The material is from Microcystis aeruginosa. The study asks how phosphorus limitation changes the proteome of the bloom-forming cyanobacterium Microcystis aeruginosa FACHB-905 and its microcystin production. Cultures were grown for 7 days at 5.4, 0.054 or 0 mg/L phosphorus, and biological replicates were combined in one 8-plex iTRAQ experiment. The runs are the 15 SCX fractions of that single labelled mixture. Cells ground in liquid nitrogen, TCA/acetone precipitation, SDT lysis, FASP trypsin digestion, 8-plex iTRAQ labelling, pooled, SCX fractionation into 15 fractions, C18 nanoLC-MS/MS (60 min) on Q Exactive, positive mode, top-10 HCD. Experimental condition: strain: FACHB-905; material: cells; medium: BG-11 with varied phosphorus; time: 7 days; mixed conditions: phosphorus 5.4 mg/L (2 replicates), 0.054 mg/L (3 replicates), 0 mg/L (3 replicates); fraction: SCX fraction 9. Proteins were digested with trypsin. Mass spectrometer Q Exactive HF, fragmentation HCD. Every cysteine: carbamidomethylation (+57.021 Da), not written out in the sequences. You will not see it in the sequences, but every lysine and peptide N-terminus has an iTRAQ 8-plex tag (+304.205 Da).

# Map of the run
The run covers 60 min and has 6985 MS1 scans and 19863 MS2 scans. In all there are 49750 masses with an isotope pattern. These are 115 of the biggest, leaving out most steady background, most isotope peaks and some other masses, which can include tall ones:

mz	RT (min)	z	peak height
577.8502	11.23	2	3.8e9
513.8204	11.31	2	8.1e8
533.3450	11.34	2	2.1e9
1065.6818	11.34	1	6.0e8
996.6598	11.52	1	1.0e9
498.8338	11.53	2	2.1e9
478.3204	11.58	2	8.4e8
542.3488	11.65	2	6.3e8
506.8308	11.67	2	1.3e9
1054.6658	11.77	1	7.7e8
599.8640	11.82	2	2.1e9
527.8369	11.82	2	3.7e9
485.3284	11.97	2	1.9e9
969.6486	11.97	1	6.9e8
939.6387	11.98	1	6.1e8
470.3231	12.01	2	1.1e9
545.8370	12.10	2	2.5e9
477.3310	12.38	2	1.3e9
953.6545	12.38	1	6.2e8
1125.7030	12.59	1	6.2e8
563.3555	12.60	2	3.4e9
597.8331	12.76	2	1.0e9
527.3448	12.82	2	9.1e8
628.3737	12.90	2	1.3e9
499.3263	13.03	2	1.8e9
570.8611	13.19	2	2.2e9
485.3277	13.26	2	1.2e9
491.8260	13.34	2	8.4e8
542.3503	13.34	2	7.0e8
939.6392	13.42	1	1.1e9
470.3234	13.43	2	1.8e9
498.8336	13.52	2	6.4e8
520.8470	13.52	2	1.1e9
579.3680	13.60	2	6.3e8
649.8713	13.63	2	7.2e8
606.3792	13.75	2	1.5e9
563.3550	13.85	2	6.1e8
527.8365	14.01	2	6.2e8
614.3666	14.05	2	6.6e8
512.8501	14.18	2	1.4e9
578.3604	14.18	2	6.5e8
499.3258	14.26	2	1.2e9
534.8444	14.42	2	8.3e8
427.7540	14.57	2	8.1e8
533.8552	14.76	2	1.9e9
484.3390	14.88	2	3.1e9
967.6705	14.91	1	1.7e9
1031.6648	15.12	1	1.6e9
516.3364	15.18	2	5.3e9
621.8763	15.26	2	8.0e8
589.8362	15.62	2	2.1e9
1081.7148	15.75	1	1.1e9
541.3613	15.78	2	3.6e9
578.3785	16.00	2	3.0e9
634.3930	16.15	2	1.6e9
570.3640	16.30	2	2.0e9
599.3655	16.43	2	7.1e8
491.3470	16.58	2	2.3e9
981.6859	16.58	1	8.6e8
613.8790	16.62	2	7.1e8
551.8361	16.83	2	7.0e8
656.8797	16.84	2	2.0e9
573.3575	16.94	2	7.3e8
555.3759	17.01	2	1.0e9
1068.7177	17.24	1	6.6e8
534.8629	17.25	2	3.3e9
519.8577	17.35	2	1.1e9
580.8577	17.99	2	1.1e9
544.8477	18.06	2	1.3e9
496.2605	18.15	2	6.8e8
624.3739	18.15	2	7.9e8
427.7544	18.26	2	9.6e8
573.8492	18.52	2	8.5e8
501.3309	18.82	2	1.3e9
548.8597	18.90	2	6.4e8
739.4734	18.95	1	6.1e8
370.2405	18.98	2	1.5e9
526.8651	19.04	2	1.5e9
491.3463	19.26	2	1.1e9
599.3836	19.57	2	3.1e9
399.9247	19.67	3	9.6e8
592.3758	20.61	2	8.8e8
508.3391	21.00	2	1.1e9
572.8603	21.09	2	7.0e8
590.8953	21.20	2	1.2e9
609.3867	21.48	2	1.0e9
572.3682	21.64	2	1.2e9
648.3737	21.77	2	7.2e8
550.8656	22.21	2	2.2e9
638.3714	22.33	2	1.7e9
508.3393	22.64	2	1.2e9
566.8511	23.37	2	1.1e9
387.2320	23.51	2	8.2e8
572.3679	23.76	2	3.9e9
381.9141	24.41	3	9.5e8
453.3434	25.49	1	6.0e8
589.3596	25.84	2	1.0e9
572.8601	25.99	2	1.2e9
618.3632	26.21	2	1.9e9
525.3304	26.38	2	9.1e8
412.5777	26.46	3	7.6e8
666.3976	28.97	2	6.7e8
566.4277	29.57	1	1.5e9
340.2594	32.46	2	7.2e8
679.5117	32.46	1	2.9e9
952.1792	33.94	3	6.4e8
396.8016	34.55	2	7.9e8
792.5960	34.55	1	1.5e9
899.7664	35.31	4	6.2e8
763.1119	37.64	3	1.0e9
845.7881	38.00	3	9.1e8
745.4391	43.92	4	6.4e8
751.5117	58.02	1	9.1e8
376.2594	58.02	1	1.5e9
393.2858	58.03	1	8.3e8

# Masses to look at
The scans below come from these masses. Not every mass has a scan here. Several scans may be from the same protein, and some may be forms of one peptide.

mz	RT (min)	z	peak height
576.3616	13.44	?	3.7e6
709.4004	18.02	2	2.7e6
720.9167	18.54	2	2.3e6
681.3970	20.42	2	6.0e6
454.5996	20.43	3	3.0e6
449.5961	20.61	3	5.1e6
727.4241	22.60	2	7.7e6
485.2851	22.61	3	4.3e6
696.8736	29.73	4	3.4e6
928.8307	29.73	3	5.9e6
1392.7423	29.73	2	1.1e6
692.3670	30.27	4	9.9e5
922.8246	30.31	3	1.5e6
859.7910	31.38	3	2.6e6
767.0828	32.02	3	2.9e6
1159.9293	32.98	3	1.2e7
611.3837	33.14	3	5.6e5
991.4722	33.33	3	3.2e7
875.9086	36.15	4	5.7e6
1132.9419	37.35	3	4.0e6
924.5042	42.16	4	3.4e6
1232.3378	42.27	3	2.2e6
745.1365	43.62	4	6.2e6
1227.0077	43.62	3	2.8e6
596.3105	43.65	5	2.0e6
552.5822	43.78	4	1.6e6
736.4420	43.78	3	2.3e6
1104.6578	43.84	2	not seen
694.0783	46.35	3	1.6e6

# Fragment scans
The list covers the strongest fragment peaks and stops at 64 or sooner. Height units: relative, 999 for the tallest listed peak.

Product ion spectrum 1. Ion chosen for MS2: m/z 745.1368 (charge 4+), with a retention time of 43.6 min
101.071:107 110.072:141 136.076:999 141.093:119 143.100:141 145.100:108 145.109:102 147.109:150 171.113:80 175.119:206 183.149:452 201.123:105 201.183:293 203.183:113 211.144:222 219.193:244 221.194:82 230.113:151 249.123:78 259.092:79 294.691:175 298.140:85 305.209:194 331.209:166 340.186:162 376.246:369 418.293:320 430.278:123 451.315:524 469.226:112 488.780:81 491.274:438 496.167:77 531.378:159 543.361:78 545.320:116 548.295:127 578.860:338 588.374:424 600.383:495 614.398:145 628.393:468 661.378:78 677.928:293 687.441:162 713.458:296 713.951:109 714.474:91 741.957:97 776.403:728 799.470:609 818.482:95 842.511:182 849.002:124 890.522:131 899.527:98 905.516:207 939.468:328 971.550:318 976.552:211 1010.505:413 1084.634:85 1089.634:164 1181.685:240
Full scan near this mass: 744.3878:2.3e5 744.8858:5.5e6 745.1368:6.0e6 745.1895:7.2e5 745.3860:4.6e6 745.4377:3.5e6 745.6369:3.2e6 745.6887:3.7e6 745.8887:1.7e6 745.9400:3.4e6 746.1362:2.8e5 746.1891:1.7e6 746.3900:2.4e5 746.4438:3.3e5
Best match: AN[Deamidated]GLDYAFTQGEDTVLASMVHK with an M+1 precursor
Estimated probability: 90%
Not ruled out: -
Protein: Light-independent protochlorophyllide reductase subunit N (chlN, B0JVB3)
Annotated peaks:
101.071	immonium Q
110.072	immonium H
136.076	immonium Y
171.113	int. GL
201.123	int. TV
230.113	int. TQ
249.123	int. FT
294.691	y2++
305.209	tag ion
376.246	b1
451.315	y1
488.780	y6++
491.274	b2
545.320	y7++
548.295	b3
588.374	y2
661.378	b4
687.441	y3
776.403	b5
818.482	y4
905.516	y5
939.468	b6
976.552	y6
1010.505	b7
1089.634	y7

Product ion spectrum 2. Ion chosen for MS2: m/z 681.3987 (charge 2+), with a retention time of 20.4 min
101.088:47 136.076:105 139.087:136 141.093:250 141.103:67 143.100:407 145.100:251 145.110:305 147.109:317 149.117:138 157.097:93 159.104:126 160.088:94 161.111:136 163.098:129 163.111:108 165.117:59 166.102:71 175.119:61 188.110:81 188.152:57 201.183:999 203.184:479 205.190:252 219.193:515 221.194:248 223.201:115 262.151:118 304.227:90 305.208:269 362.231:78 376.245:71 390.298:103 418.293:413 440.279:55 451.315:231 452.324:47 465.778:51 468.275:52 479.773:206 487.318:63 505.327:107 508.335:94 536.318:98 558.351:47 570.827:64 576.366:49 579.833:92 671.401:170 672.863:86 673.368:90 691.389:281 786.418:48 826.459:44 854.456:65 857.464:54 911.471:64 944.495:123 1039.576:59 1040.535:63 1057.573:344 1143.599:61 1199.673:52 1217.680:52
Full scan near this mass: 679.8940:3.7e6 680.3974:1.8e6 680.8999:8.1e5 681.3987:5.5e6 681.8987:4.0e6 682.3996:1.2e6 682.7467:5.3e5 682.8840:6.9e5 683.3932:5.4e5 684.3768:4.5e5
Best match: LSADYGK
Estimated probability: 99%
Not ruled out: -
Protein: Aldehyde dehydrogenase (MAE_01980, B0JM03)
Annotated peaks:
136.076	immonium Y
305.208	tag ion
390.298	a1
418.293	b1
451.315	y1
487.318	b2-H2O
505.327	b2
508.335	y2
558.351	b3-H2O
576.366	b3
671.401	y3
673.368	b4-H2O
691.389	b4
786.418	y4
826.459	a5
854.456	b5
857.464	y5
911.471	b6
944.495	y6

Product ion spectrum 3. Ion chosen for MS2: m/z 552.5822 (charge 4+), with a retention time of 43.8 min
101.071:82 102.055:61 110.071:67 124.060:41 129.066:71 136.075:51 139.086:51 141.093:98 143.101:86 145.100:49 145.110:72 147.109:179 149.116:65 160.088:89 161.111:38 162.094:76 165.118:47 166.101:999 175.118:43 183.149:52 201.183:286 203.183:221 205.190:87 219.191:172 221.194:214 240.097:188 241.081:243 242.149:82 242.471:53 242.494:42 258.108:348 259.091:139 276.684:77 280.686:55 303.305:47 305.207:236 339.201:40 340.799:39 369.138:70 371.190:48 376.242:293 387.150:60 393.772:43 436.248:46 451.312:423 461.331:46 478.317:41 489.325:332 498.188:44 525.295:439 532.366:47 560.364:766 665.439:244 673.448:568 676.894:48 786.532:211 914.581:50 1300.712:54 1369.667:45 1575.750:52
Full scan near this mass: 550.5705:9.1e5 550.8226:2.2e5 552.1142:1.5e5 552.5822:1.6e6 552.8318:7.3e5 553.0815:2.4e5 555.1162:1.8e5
Best match: ALAILQEEQEIITK
Estimated probability: 99%
Not ruled out: -
Protein: ATP synthase F0 subunit B (MAE_06805, B3DF87)
Annotated peaks:
101.071	immonium Q
276.684	y2++
305.207	tag ion
376.242	b1
451.312	y1
461.331	a2
489.325	b2
532.366	a3
560.364	b3
665.439	y3
673.448	b4
786.532	b5
914.581	b6
1300.712	b9

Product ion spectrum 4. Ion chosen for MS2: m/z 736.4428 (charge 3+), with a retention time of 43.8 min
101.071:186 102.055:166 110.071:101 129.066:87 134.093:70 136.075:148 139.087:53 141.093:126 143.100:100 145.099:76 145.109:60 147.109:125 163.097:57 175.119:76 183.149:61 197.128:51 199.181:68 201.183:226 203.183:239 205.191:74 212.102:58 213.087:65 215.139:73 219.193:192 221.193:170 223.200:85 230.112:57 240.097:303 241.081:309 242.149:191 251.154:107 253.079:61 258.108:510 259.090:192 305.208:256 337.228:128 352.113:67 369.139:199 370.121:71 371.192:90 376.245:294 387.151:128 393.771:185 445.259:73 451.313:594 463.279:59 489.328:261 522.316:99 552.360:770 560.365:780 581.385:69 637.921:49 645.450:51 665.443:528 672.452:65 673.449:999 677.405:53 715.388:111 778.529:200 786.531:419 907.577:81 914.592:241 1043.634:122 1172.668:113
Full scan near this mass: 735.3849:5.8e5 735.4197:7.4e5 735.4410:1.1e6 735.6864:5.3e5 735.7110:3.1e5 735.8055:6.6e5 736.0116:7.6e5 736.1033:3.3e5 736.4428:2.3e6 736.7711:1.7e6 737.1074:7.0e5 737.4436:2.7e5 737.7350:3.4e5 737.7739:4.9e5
The same neutral mass as scan 3, in a different charge state and at about the same time. Shared peaks include that scan's b1, b2, b3, b4, b5, b6, y1 and y3.
Best match: ALAILQEEQEIITK
Estimated probability: 99%
Not ruled out: -
Protein: ATP synthase F0 subunit B (MAE_06805, B3DF87)
Annotated peaks:
101.071	immonium Q
102.055	immonium E
197.128	int. IT-H2O
215.139	int. IT
230.112	int. QE-CO
240.097	int. QE-H2O
241.081	int. EE-H2O
242.149	int. LQ
258.108	int. QE
259.090	int. EE
305.208	tag ion
371.192	int. LQE
376.245	b1
451.313	y1
489.328	b2
552.360	y2
560.365	b3
645.450	a4
665.443	y3
673.449	b4
778.529	y4
786.531	b5
907.577	y5
914.592	b6
1043.634	b7
1172.668	b8

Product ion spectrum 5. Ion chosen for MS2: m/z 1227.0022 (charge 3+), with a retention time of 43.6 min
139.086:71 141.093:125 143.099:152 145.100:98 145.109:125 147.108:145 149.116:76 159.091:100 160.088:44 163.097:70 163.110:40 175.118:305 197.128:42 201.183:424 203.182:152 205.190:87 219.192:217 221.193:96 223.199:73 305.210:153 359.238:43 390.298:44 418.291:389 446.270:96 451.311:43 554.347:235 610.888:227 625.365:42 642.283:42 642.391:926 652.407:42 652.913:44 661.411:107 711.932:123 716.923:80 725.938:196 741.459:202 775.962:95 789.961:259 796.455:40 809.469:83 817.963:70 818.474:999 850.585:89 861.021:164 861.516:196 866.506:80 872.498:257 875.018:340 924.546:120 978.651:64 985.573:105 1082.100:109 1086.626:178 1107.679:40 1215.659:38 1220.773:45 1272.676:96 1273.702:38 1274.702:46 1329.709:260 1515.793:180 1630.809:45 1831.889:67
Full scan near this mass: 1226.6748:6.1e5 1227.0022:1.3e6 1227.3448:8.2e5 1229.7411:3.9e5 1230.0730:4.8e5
Best match: IKQELTEQGLVAEDWGGETIMVPVSALR with an M+1 precursor
Estimated probability: 99%
Not ruled out: -
Protein: Translation initiation factor IF-2 (infB, B0JU67)
Annotated peaks:
159.091	immonium W
175.118	y1
197.128	int. VP
305.210	tag ion
359.238	y3
390.298	a1
418.291	b1
446.270	y4
554.347	b4++
610.888	b5++
625.365	y6-NH3
642.391	y6
652.407	b6-H2O++
652.913	b6-NH3++
661.411	b6++
716.923	b7-H2O++
725.938	b7++
741.459	y7
789.961	b8++
809.469	b9-H2O++
818.474	b9++
850.585	b2
866.506	b10-NH3++
872.498	y8
875.018	b10++
924.546	b11++
978.651	b3
985.573	y9
1082.100	b14++
1086.626	y10
1107.679	b4
1215.659	y11
1220.773	b5
1272.676	y12
1329.709	y13
1515.793	y14
1630.809	y15

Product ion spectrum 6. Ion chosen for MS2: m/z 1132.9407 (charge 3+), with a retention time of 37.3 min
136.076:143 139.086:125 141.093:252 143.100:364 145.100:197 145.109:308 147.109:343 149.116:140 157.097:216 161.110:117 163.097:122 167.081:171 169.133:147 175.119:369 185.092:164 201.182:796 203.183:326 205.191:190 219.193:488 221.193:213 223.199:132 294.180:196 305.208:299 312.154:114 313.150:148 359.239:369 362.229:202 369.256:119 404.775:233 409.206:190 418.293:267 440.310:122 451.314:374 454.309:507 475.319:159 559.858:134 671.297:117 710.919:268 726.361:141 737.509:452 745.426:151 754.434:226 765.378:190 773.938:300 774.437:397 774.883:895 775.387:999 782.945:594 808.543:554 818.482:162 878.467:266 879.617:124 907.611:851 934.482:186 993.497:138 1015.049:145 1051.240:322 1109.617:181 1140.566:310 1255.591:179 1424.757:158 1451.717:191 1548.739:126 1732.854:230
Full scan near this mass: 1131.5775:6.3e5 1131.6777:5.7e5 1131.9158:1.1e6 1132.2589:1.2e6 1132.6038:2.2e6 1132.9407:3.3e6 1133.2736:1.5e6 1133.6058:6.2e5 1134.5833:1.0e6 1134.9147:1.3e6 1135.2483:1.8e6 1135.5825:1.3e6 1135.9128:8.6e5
Best match: KAVPNTSNSGVPSPPVDFDIYQDLAR with an M+1 precursor
Estimated probability: 99%
Not ruled out: -
Protein: ATP synthase F0 subunit B (MAE_06805, B3DF87)
Annotated peaks:
136.076	immonium Y
157.097	int. GV
167.081	int. PS-H2O
175.119	y1
185.092	int. PS
294.180	int. PPV
305.208	tag ion
312.154	int. PVD
313.150	int. PNT
359.239	y3
369.256	b1++
404.775	b2++
409.206	int. PPVD
454.309	b3++
559.858	b5++
671.297	int. PPVDFD
710.919	b8++
726.361	y12++
737.509	b1
745.426	b9-H2O++
754.434	b9++
765.378	y6
773.938	b10-H2O++
774.437	b10-NH3++
774.883	y13++
775.387	y13++ isotope
782.945	b10++
808.543	b2
878.467	y7
879.617	a3
907.611	b3
993.497	y8
1140.566	y9
1255.591	y10
1451.717	y12
1548.739	y13
1732.854	y15

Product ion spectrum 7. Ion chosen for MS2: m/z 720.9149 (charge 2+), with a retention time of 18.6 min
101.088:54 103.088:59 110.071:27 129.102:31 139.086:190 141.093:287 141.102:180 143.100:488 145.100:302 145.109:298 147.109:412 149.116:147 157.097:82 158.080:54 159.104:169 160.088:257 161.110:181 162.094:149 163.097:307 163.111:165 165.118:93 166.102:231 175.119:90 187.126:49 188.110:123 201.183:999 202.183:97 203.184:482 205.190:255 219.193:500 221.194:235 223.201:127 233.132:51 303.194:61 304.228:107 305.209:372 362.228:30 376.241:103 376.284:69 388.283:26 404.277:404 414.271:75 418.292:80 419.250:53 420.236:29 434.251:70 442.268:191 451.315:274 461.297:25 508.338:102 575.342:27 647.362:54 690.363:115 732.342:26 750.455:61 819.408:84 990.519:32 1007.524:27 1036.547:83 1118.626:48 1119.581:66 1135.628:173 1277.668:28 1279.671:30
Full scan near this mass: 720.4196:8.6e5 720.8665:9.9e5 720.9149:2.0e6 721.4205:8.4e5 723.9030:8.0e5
Best match: VGNDELGK with an M+1 precursor
Estimated probability: 90%
Not ruled out: -
Protein: Putative sugar kinase (MAE_27510, B0JJD1)
Annotated peaks:
305.209	tag ion
376.284	a1
404.277	b1
451.315	y1
461.297	b2
508.338	y2
575.342	b3
690.363	b4
750.455	y4
819.408	b5
1036.547	y7

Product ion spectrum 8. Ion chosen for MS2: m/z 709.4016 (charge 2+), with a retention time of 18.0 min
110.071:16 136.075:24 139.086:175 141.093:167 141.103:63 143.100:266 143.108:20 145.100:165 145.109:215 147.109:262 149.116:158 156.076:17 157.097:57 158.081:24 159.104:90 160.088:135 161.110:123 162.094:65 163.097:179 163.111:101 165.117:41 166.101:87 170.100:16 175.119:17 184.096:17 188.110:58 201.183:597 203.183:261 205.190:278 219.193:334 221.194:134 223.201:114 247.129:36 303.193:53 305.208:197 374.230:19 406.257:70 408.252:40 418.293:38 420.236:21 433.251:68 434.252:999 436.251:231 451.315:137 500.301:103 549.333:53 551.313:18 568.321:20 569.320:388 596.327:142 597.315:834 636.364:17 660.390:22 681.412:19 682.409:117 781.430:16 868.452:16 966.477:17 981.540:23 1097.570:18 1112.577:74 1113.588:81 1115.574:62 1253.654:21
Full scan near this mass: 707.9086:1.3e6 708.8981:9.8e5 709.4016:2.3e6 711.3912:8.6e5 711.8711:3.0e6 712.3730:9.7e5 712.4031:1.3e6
Best match: no reliable match

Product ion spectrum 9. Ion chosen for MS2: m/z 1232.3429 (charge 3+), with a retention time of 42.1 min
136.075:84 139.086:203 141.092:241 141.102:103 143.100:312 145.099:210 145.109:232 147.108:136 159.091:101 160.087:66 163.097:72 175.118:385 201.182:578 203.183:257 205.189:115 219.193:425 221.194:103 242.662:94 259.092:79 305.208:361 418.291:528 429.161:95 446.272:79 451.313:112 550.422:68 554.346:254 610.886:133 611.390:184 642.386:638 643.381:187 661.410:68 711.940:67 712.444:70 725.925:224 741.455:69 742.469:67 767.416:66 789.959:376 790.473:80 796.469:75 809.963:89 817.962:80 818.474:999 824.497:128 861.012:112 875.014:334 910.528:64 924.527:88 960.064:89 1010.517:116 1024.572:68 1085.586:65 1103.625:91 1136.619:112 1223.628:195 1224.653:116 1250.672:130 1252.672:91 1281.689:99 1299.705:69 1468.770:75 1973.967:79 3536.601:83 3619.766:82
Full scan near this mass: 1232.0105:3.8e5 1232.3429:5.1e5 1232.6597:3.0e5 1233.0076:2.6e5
Best match: IKQELTEQGLVAEDWGGETIM[Oxidation]VPVSALR with an M+1 precursor
Estimated probability: 90%
Not ruled out: -
Protein: Translation initiation factor IF-2 (infB, B0JU67)
Annotated peaks:
159.091	immonium W
175.118	y1
305.208	tag ion
418.291	b1
446.272	y4
554.346	b4++
610.886	b5++
611.390	b5++ isotope
642.386	y6
661.410	b6++
725.925	b7++
741.455	y7
789.959	b8++
809.963	b9-NH3++
818.474	b9++
875.014	b10++
960.064	b12++
1085.586	y10-NH3

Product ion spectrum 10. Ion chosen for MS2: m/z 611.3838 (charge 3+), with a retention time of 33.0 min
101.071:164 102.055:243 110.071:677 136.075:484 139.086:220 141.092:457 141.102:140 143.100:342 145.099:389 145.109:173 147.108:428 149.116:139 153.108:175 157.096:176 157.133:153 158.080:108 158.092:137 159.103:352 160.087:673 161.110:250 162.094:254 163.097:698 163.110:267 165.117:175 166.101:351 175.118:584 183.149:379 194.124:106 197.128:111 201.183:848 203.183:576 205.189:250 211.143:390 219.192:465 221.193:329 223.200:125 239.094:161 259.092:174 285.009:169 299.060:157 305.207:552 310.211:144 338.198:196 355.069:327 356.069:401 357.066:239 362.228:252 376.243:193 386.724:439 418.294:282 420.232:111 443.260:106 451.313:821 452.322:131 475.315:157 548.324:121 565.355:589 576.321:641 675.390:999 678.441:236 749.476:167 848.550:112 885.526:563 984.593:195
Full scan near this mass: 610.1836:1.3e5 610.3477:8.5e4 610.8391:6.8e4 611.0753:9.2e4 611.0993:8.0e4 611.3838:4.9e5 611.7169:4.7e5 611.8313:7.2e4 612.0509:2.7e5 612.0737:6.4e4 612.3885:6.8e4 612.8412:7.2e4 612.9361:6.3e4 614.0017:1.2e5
Best match: AAEVPIVVAINK
Estimated probability: 99%
Not ruled out: -
Protein: Translation initiation factor IF-2 (infB, B0JU67)
Annotated peaks:
102.055	immonium E
305.207	tag ion
310.211	int. VPI
376.243	b1
451.313	y1
548.324	a3
565.355	y2
576.321	b3
675.390	b4
678.441	y3
749.476	y4
848.550	y5
885.526	b6
984.593	b7

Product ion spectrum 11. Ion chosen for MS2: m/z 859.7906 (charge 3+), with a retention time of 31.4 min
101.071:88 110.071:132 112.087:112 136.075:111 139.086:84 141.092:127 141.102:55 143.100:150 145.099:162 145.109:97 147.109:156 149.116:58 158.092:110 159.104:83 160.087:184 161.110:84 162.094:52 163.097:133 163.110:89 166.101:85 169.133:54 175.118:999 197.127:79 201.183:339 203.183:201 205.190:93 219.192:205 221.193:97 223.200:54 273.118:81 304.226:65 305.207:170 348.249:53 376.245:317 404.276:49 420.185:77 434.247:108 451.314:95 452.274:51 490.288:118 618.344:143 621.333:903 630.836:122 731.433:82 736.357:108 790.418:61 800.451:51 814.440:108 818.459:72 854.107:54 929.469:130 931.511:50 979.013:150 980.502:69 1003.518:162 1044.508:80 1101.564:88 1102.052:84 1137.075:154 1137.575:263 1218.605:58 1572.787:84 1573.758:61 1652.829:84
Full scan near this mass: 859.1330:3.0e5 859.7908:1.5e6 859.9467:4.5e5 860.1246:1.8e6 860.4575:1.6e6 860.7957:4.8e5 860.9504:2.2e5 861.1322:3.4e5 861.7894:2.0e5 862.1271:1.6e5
Best match: ANQLSLQEETRPVAN[Deamidated]ALFDR
Estimated probability: 99%
Not ruled out: -
Protein: Riboflavin biosynthesis protein RibBA (ribBA, B0JHB9)
Annotated peaks:
101.071	immonium Q
112.087	immonium R-NH3
158.092	y1-NH3
169.133	int. PV-CO
175.118	y1
197.127	int. PV
273.118	y2-NH3
348.249	a1
376.245	b1
420.185	y3-NH3
490.288	b2
618.344	b3
621.333	y5
630.836	y11++
731.433	b4
736.357	y6
800.451	b5-H2O
818.459	b5
854.107	p-NH3+++
979.013	b15++
980.502	y17++
1003.518	y9
1101.564	y19++

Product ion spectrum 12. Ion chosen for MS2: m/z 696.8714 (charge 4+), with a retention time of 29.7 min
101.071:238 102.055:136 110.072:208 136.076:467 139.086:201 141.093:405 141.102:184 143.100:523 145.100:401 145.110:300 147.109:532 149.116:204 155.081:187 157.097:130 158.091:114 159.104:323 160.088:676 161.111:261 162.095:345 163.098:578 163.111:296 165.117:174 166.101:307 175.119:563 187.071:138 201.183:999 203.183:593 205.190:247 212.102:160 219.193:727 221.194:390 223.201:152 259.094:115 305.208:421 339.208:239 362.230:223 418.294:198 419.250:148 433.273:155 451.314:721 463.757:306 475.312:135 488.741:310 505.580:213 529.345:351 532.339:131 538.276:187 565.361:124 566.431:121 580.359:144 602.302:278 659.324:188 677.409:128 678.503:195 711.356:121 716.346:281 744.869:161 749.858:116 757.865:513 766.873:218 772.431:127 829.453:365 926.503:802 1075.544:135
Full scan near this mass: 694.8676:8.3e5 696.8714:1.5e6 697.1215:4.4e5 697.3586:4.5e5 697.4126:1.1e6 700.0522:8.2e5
Best match: QYDHQVQNNTVILPGGADAAVIR with an M+1 precursor
Estimated probability: 98%
Not ruled out: -
Protein: Phosphoribosylformylglycinamidine synthase subunit PurL (purL, B0JV28)
Annotated peaks:
101.071	immonium Q
110.072	immonium H
136.076	immonium Y
158.091	y1-NH3
175.119	y1
212.102	int. PGG
433.273	b1
463.757	y10++
488.741	b5++
529.345	y5
538.276	b6++
602.302	b7++
659.324	b8++
711.356	b3
716.346	b9++
757.865	b10-H2O++
766.873	b10++
772.431	y8
829.453	y9
926.503	y10
1075.544	b6

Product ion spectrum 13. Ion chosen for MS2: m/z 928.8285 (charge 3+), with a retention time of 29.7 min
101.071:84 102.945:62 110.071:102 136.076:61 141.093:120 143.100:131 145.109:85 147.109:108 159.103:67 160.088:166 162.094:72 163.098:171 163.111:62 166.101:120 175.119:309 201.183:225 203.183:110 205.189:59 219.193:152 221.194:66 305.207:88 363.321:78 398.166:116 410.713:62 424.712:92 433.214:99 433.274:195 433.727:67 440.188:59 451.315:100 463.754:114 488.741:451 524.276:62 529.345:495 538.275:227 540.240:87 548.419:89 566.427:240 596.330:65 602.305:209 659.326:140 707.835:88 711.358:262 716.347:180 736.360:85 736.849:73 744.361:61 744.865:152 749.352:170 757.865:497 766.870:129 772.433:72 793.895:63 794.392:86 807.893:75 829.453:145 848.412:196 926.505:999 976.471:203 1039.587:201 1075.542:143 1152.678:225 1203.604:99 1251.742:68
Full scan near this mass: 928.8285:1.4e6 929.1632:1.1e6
Best match: QYDHQVQNNTVILPGGADAAVIR with an M+1 precursor
Estimated probability: 99%
Not ruled out: -
Protein: Phosphoribosylformylglycinamidine synthase subunit PurL (purL, B0JV28)
Annotated peaks:
101.071	immonium Q
110.071	immonium H
136.076	immonium Y
175.119	y1
398.166	int. PGGAD
424.712	b4++
433.274	b1
463.754	y10++
488.741	b5++
529.345	y5
538.275	b6++
596.330	b2
602.305	b7++
659.326	b8++
707.835	b9-NH3++
711.358	b3
716.347	b9++
757.865	b10-H2O++
766.870	b10++
772.433	y8
807.893	b11-NH3++
829.453	y9
848.412	b4
926.505	y10
976.471	b5
1039.587	y11
1075.542	b6
1152.678	y12
1203.604	b7
1251.742	y13

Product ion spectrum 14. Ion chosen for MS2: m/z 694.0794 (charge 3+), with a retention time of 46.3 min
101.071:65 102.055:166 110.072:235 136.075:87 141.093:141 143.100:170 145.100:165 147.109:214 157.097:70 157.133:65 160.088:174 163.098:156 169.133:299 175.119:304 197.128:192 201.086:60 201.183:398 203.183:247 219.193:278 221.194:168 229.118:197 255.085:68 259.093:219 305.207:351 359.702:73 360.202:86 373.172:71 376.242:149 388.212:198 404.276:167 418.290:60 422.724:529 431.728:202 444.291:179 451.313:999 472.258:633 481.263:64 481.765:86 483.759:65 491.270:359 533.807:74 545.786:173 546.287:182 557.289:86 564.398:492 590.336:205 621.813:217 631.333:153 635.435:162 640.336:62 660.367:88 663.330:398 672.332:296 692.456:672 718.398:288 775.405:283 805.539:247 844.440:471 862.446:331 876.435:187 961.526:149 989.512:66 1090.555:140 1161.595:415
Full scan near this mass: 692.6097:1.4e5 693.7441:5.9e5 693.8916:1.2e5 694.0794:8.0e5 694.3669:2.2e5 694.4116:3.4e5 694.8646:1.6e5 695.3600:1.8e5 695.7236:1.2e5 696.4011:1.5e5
Best match: ADVQGSVEAILGALK with an M+1 precursor
Estimated probability: 99%
Not ruled out: -
Protein: Translation initiation factor IF-2 (infB, B0JU67)
Annotated peaks:
101.071	immonium Q
102.055	immonium E
376.242	b1
451.313	y1
491.270	b2
564.398	y2
590.336	b3
635.435	y3
692.456	y4
718.398	b4
805.539	y5
844.440	b6-H2O
862.446	b6
961.526	b7
1090.555	b8
1161.595	b9

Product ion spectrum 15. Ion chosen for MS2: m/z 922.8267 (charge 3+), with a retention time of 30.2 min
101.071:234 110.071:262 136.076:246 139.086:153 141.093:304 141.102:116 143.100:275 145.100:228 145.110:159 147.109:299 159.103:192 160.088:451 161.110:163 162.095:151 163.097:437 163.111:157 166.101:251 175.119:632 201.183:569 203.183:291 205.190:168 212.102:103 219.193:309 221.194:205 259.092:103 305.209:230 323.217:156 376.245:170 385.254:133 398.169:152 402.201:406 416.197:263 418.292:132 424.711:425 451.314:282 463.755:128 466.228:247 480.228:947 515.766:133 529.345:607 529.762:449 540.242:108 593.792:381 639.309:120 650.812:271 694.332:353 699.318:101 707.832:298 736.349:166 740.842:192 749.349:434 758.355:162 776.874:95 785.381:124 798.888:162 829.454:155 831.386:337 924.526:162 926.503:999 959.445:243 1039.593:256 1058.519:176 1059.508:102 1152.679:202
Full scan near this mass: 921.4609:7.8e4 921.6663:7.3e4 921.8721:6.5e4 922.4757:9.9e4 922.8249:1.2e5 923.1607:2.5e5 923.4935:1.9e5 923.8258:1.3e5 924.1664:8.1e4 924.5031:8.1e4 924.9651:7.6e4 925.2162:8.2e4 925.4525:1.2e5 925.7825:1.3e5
Best match: Q[Ammonia-loss]YDHQVQNNTVILPGGADAAVIR
Estimated probability: 70%
Not ruled out: -
Protein: Phosphoribosylformylglycinamidine synthase subunit PurL (purL, B0JV28), if the peptide is right
Annotated peaks:
101.071	immonium Q
110.071	immonium H
136.076	immonium Y
175.119	y1
212.102	int. PGG
305.209	tag ion
398.169	int. PGGAD
416.197	b4++
463.755	y10++
480.228	b5++
529.345	y5
529.762	b6++
593.792	b7++
650.812	b8++
694.332	b3
699.318	b9-NH3++
707.832	b9++
749.349	b10-H2O++
758.355	b10++
798.888	b11-H2O++
829.454	y9
831.386	b4
926.503	y10
959.445	b5
1039.593	y11
1058.519	b6
1152.679	y12

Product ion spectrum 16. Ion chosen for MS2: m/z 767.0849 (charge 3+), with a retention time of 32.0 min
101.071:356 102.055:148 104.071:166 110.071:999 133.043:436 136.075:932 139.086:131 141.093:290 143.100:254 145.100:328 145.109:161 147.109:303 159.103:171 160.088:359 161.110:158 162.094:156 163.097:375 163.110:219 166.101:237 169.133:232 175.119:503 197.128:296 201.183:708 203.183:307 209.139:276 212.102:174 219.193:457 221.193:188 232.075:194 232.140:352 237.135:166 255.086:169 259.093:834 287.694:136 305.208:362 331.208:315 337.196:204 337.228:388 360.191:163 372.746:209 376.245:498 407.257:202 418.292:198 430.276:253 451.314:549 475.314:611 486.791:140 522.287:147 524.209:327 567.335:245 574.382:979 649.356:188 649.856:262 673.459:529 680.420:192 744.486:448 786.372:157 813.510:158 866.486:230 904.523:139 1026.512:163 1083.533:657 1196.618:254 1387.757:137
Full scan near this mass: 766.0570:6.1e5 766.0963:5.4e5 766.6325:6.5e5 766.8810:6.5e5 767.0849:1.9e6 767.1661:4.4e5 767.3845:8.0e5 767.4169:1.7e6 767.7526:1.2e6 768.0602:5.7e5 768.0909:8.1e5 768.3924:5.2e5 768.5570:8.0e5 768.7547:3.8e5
Best match: AVVVACAQLGCGEIHVVGR
Estimated probability: 99%
Not ruled out: -
Protein: Shikimate dehydrogenase (NADP(+)) (aroE, B0JPM6)
Annotated peaks:
101.071	immonium Q
102.055	immonium E
110.071	immonium H
133.043	immonium C(cam)
175.119	y1
232.140	y2
331.208	y3
376.245	b1
430.276	y4
475.314	b2
567.335	y5
574.382	b3
673.459	b4
680.420	y6
744.486	b5
866.486	y8
904.523	b6
1026.512	y9
1083.533	y10
1196.618	y11

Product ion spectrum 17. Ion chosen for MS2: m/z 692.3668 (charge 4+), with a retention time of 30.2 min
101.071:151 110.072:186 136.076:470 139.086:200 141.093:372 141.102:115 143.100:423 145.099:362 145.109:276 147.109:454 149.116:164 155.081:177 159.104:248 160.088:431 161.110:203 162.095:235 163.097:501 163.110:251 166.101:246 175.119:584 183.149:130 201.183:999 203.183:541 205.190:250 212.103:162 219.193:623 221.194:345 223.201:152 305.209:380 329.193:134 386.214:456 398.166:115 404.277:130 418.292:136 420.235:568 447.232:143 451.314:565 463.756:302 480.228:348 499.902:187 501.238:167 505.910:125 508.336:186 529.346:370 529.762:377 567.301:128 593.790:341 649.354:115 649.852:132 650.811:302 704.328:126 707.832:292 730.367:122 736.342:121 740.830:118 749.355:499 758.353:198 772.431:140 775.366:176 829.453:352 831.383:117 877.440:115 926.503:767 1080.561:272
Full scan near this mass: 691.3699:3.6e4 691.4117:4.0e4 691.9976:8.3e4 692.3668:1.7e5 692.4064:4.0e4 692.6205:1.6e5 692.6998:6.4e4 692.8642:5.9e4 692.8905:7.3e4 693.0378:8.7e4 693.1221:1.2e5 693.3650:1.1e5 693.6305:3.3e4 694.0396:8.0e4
Best match: Q[Ammonia-loss]YDHQVQNNTVILPGGADAAVIR
Estimated probability: 50%
Not ruled out: QYDHQ[Ammonia-loss]VQNNTVILPGGADAAVIR [20%]
Protein: Phosphoribosylformylglycinamidine synthase subunit PurL (purL, B0JV28), if the peptide is right
Annotated peaks for the leading candidate:
101.071	immonium Q
110.072	immonium H
136.076	immonium Y
175.119	y1
212.103	int. PGG
398.166	int. PGGAD
463.756	y10++
480.228	b5++
529.346	y5
529.762	b6++
593.790	b7++
650.811	b8++
707.832	b9++
749.355	b10-H2O++
758.353	b10++
772.431	y8
829.453	y9
831.383	b4
926.503	y10

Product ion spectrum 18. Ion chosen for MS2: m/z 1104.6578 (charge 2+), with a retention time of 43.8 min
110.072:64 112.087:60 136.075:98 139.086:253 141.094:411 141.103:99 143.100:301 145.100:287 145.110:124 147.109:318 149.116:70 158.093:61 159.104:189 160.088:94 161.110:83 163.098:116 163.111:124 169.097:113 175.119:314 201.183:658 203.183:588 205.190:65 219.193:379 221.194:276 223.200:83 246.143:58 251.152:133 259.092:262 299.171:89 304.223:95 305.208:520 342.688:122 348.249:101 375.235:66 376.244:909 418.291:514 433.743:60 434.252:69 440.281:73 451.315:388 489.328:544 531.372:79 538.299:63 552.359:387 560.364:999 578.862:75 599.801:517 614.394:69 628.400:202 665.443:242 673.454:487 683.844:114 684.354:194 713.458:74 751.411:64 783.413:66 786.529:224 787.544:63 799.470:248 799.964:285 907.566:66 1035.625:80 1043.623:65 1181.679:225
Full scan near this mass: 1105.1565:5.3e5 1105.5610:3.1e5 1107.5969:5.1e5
Best match: ALAILQEEQEIITK with an M+1 precursor
Estimated probability: 99%
Not ruled out: -
Protein: ATP synthase F0 subunit B (MAE_06805, B3DF87)
Annotated peaks:
305.208	tag ion
348.249	a1
376.244	b1
451.315	y1
489.328	b2
552.359	y2
560.364	b3
665.443	y3
786.529	b5
907.566	y5
1035.625	y6
1043.623	b7

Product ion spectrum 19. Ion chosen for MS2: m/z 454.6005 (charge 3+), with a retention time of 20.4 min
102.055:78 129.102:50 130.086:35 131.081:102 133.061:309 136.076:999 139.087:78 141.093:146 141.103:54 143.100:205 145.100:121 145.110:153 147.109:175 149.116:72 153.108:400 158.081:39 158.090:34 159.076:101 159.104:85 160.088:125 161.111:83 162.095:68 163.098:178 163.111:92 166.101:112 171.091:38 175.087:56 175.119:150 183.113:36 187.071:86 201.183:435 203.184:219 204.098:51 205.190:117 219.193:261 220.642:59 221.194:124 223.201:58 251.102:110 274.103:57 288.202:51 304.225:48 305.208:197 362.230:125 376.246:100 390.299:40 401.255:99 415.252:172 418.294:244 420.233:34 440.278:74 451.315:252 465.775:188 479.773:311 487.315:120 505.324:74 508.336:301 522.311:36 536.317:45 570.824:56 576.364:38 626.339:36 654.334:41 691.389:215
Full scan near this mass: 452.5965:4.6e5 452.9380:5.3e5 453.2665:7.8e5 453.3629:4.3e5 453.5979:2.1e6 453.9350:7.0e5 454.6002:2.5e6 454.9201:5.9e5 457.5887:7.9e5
The same neutral mass as scan 2, at another charge and at about the same time. Recurring here: that scan's b1, b2, b3, b4, y1 and y2.
Best match: LSADYGK
Estimated probability: 98%
Not ruled out: -
Protein: Aldehyde dehydrogenase (MAE_01980, B0JM03)
Annotated peaks:
136.076	immonium Y
274.103	int. SAD
305.208	tag ion
390.299	a1
418.294	b1
420.233	y5-H2O++
451.315	y1
487.315	b2-H2O
505.324	b2
508.336	y2
576.364	b3
691.389	b4

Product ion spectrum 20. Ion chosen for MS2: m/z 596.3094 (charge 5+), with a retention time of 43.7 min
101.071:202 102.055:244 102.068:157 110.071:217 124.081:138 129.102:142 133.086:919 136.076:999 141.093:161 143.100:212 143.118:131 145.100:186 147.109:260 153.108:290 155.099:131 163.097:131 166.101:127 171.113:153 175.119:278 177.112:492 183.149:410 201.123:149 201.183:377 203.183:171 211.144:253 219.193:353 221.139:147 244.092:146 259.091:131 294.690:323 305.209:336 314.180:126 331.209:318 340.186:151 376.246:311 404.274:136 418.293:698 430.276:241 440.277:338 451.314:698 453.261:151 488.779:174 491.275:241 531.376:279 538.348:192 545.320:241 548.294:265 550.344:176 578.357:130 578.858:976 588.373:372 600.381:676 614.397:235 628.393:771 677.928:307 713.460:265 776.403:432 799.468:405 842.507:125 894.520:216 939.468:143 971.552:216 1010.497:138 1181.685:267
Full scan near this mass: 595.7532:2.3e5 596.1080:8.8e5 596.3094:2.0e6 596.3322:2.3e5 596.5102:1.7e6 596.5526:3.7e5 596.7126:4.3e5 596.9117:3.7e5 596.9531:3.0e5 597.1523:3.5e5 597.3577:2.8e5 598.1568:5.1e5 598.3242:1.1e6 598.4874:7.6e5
Best match: AN[Deamidated]GLDYAFTQGEDTVLASMVHK with an M+1 precursor
Estimated probability: 85%
Not ruled out: -
Protein: Light-independent protochlorophyllide reductase subunit N (chlN, B0JVB3)
Annotated peaks:
101.071	immonium Q
102.055	immonium E
110.071	immonium H
136.076	immonium Y
294.690	y2++
305.209	tag ion
376.246	b1
451.314	y1
453.261	y5++
488.779	y6++
491.275	b2
545.320	y7++
548.294	b3
588.373	y2
776.403	b5
939.468	b6
1010.497	b7

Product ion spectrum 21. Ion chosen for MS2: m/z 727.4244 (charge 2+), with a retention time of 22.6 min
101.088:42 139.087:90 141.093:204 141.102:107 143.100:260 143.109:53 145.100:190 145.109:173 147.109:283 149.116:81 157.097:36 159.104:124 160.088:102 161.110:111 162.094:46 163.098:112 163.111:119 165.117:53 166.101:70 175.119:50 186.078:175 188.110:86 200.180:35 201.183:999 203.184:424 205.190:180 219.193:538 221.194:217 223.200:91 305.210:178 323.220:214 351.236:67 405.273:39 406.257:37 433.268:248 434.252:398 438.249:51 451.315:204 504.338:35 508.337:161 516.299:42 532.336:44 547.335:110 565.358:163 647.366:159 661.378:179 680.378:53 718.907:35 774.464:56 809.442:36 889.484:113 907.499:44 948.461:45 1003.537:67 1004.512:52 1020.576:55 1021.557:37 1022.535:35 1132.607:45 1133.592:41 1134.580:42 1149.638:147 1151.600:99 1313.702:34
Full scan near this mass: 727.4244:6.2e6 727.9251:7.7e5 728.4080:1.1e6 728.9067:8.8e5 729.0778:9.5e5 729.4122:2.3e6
Best match: ELNLDNK
Estimated probability: 98%
Not ruled out: -
Protein: Translation initiation factor IF-2 (infB, B0JU67)
Annotated peaks:
305.210	tag ion
406.257	a1
434.252	b1
451.315	y1
547.335	b2
565.358	y2
661.378	b3
680.378	y3
718.907	p-NH3++
774.464	b4
889.484	b5
907.499	y5
1003.537	b6
1020.576	y6

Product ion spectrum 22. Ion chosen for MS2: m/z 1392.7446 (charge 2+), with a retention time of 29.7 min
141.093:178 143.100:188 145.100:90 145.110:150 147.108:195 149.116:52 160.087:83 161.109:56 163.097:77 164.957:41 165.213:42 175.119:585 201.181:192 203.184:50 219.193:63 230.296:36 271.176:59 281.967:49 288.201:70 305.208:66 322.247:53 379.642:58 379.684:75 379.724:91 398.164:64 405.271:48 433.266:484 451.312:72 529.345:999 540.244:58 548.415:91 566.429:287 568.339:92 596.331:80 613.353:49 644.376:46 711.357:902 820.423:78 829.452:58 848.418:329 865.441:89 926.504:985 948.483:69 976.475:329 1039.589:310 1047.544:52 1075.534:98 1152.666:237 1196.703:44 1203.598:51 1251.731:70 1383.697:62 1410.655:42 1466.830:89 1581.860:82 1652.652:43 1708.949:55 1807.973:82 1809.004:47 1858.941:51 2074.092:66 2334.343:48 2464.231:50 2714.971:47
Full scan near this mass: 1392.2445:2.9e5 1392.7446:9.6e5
Best match: QYDHQVQN[Deamidated]NTVILPGGADAAVIR
Estimated probability: 60%
Not ruled out: QYDHQVQNNTVILPGGADAAVIR with an M+1 precursor [25%]
Protein: Phosphoribosylformylglycinamidine synthase subunit PurL (purL, B0JV28)
Annotated peaks for the leading candidate:
175.119	y1
271.176	y2-NH3
288.201	y2
398.164	int. PGGAD
405.271	a1
433.266	b1
529.345	y5
568.339	a2
596.331	b2
644.376	y6
711.357	b3
820.423	a4
829.452	y9
848.418	b4
926.504	y10
948.483	a5
976.475	b5
1039.589	y11
1047.544	a6
1075.534	b6
1152.666	y12
1203.598	b7
1251.731	y13
1466.830	y15
1581.860	y16
1809.004	y18
1858.941	b13
2074.092	y20

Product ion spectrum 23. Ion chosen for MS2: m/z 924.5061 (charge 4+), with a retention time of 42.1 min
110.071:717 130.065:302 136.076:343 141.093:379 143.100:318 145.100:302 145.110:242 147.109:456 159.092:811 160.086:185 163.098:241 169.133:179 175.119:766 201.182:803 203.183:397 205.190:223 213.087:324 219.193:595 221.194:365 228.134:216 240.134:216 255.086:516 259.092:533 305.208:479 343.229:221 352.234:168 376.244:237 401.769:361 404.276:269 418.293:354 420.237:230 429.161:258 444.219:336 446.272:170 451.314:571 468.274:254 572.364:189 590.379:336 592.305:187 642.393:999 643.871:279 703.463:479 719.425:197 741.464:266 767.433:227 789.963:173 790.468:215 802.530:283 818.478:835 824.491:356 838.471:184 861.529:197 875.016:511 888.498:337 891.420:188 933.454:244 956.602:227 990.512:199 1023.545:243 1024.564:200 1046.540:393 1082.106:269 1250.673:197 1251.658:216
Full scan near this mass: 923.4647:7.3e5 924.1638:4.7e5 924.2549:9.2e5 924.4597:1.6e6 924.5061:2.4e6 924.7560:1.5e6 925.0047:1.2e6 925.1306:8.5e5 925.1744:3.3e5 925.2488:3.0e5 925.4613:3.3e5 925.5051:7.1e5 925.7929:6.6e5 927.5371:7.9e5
Best match: IKQELTEQGLVAEDWGGETIM[Oxidation]VPVSALR with an M+1 precursor
Estimated probability: 90%
Not ruled out: -
Protein: Translation initiation factor IF-2 (infB, B0JU67)
Annotated peaks:
159.092	immonium W
175.119	y1
418.293	b1
446.272	y4
642.393	y6
741.464	y7
789.963	b8++
790.468	b8++ isotope
818.478	b9++
824.491	y8-CH4SO
875.016	b10++
888.498	y8
1082.106	b14++

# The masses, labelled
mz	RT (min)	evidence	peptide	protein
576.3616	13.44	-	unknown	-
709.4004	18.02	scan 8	unknown	-
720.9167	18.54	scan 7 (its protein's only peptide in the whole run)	VGNDELGK with an M+1 precursor	Putative sugar kinase (B0JJD1) (rests on one peptide)
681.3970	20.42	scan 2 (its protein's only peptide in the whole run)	LSADYGK	Aldehyde dehydrogenase (B0JM03) (rests on one peptide)
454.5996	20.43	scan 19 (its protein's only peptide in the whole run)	LSADYGK	Aldehyde dehydrogenase (B0JM03) (rests on one peptide)
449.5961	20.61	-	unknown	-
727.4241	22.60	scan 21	ELNLDNK	infB
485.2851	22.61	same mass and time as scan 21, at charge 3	ELNLDNK	infB
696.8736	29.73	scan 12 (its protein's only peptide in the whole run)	QYDHQVQNNTVILPGGADAAVIR with an M+1 precursor	purL (rests on one peptide)
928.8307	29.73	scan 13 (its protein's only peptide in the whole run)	QYDHQVQNNTVILPGGADAAVIR with an M+1 precursor	purL (rests on one peptide)
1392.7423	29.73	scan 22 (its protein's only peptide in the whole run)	QYDHQVQN[Deamidated]NTVILPGGADAAVIR (uncertain)	purL (rests on one peptide)
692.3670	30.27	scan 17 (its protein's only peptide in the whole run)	Q[Ammonia-loss]YDHQVQNNTVILPGGADAAVIR (uncertain)	purL, if the peptide is right (rests on one peptide)
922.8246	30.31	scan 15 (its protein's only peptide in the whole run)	Q[Ammonia-loss]YDHQVQNNTVILPGGADAAVIR (uncertain)	purL, if the peptide is right (rests on one peptide)
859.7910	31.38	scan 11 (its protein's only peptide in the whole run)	ANQLSLQEETRPVAN[Deamidated]ALFDR	ribBA (rests on one peptide)
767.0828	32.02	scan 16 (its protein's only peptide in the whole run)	AVVVACAQLGCGEIHVVGR	aroE (rests on one peptide)
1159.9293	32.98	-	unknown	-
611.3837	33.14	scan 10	AAEVPIVVAINK	infB
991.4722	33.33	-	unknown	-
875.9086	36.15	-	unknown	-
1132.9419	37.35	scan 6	KAVPNTSNSGVPSPPVDFDIYQDLAR with an M+1 precursor	ATP synthase F0 subunit B (B3DF87)
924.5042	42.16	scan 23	IKQELTEQGLVAEDWGGETIM[Oxidation]VPVSALR with an M+1 precursor	infB
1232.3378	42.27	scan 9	IKQELTEQGLVAEDWGGETIM[Oxidation]VPVSALR with an M+1 precursor	infB
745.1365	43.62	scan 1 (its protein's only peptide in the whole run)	AN[Deamidated]GLDYAFTQGEDTVLASMVHK with an M+1 precursor	chlN (rests on one peptide)
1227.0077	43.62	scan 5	IKQELTEQGLVAEDWGGETIMVPVSALR with an M+1 precursor	infB
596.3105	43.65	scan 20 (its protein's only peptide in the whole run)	AN[Deamidated]GLDYAFTQGEDTVLASMVHK with an M+1 precursor	chlN (rests on one peptide)
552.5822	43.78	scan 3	ALAILQEEQEIITK	ATP synthase F0 subunit B (B3DF87)
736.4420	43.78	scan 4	ALAILQEEQEIITK	ATP synthase F0 subunit B (B3DF87)
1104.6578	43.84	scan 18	ALAILQEEQEIITK with an M+1 precursor	ATP synthase F0 subunit B (B3DF87)
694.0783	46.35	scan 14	ADVQGSVEAILGALK with an M+1 precursor	infB

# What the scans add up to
- Scans 3, 4, 6 and 18: 2 peptides of ATP synthase F0 subunit B (MAE_06805, B3DF87). These scans cover residues 11-36 and 78-91 of its 219 residues.
- Scans 5, 9, 10, 14, 21 and 23: 4 peptides of Translation initiation factor IF-2 (infB, B0JU67). These scans cover residues 14-20, 605-616, 627-654 and 815-829 of its 1010 residues.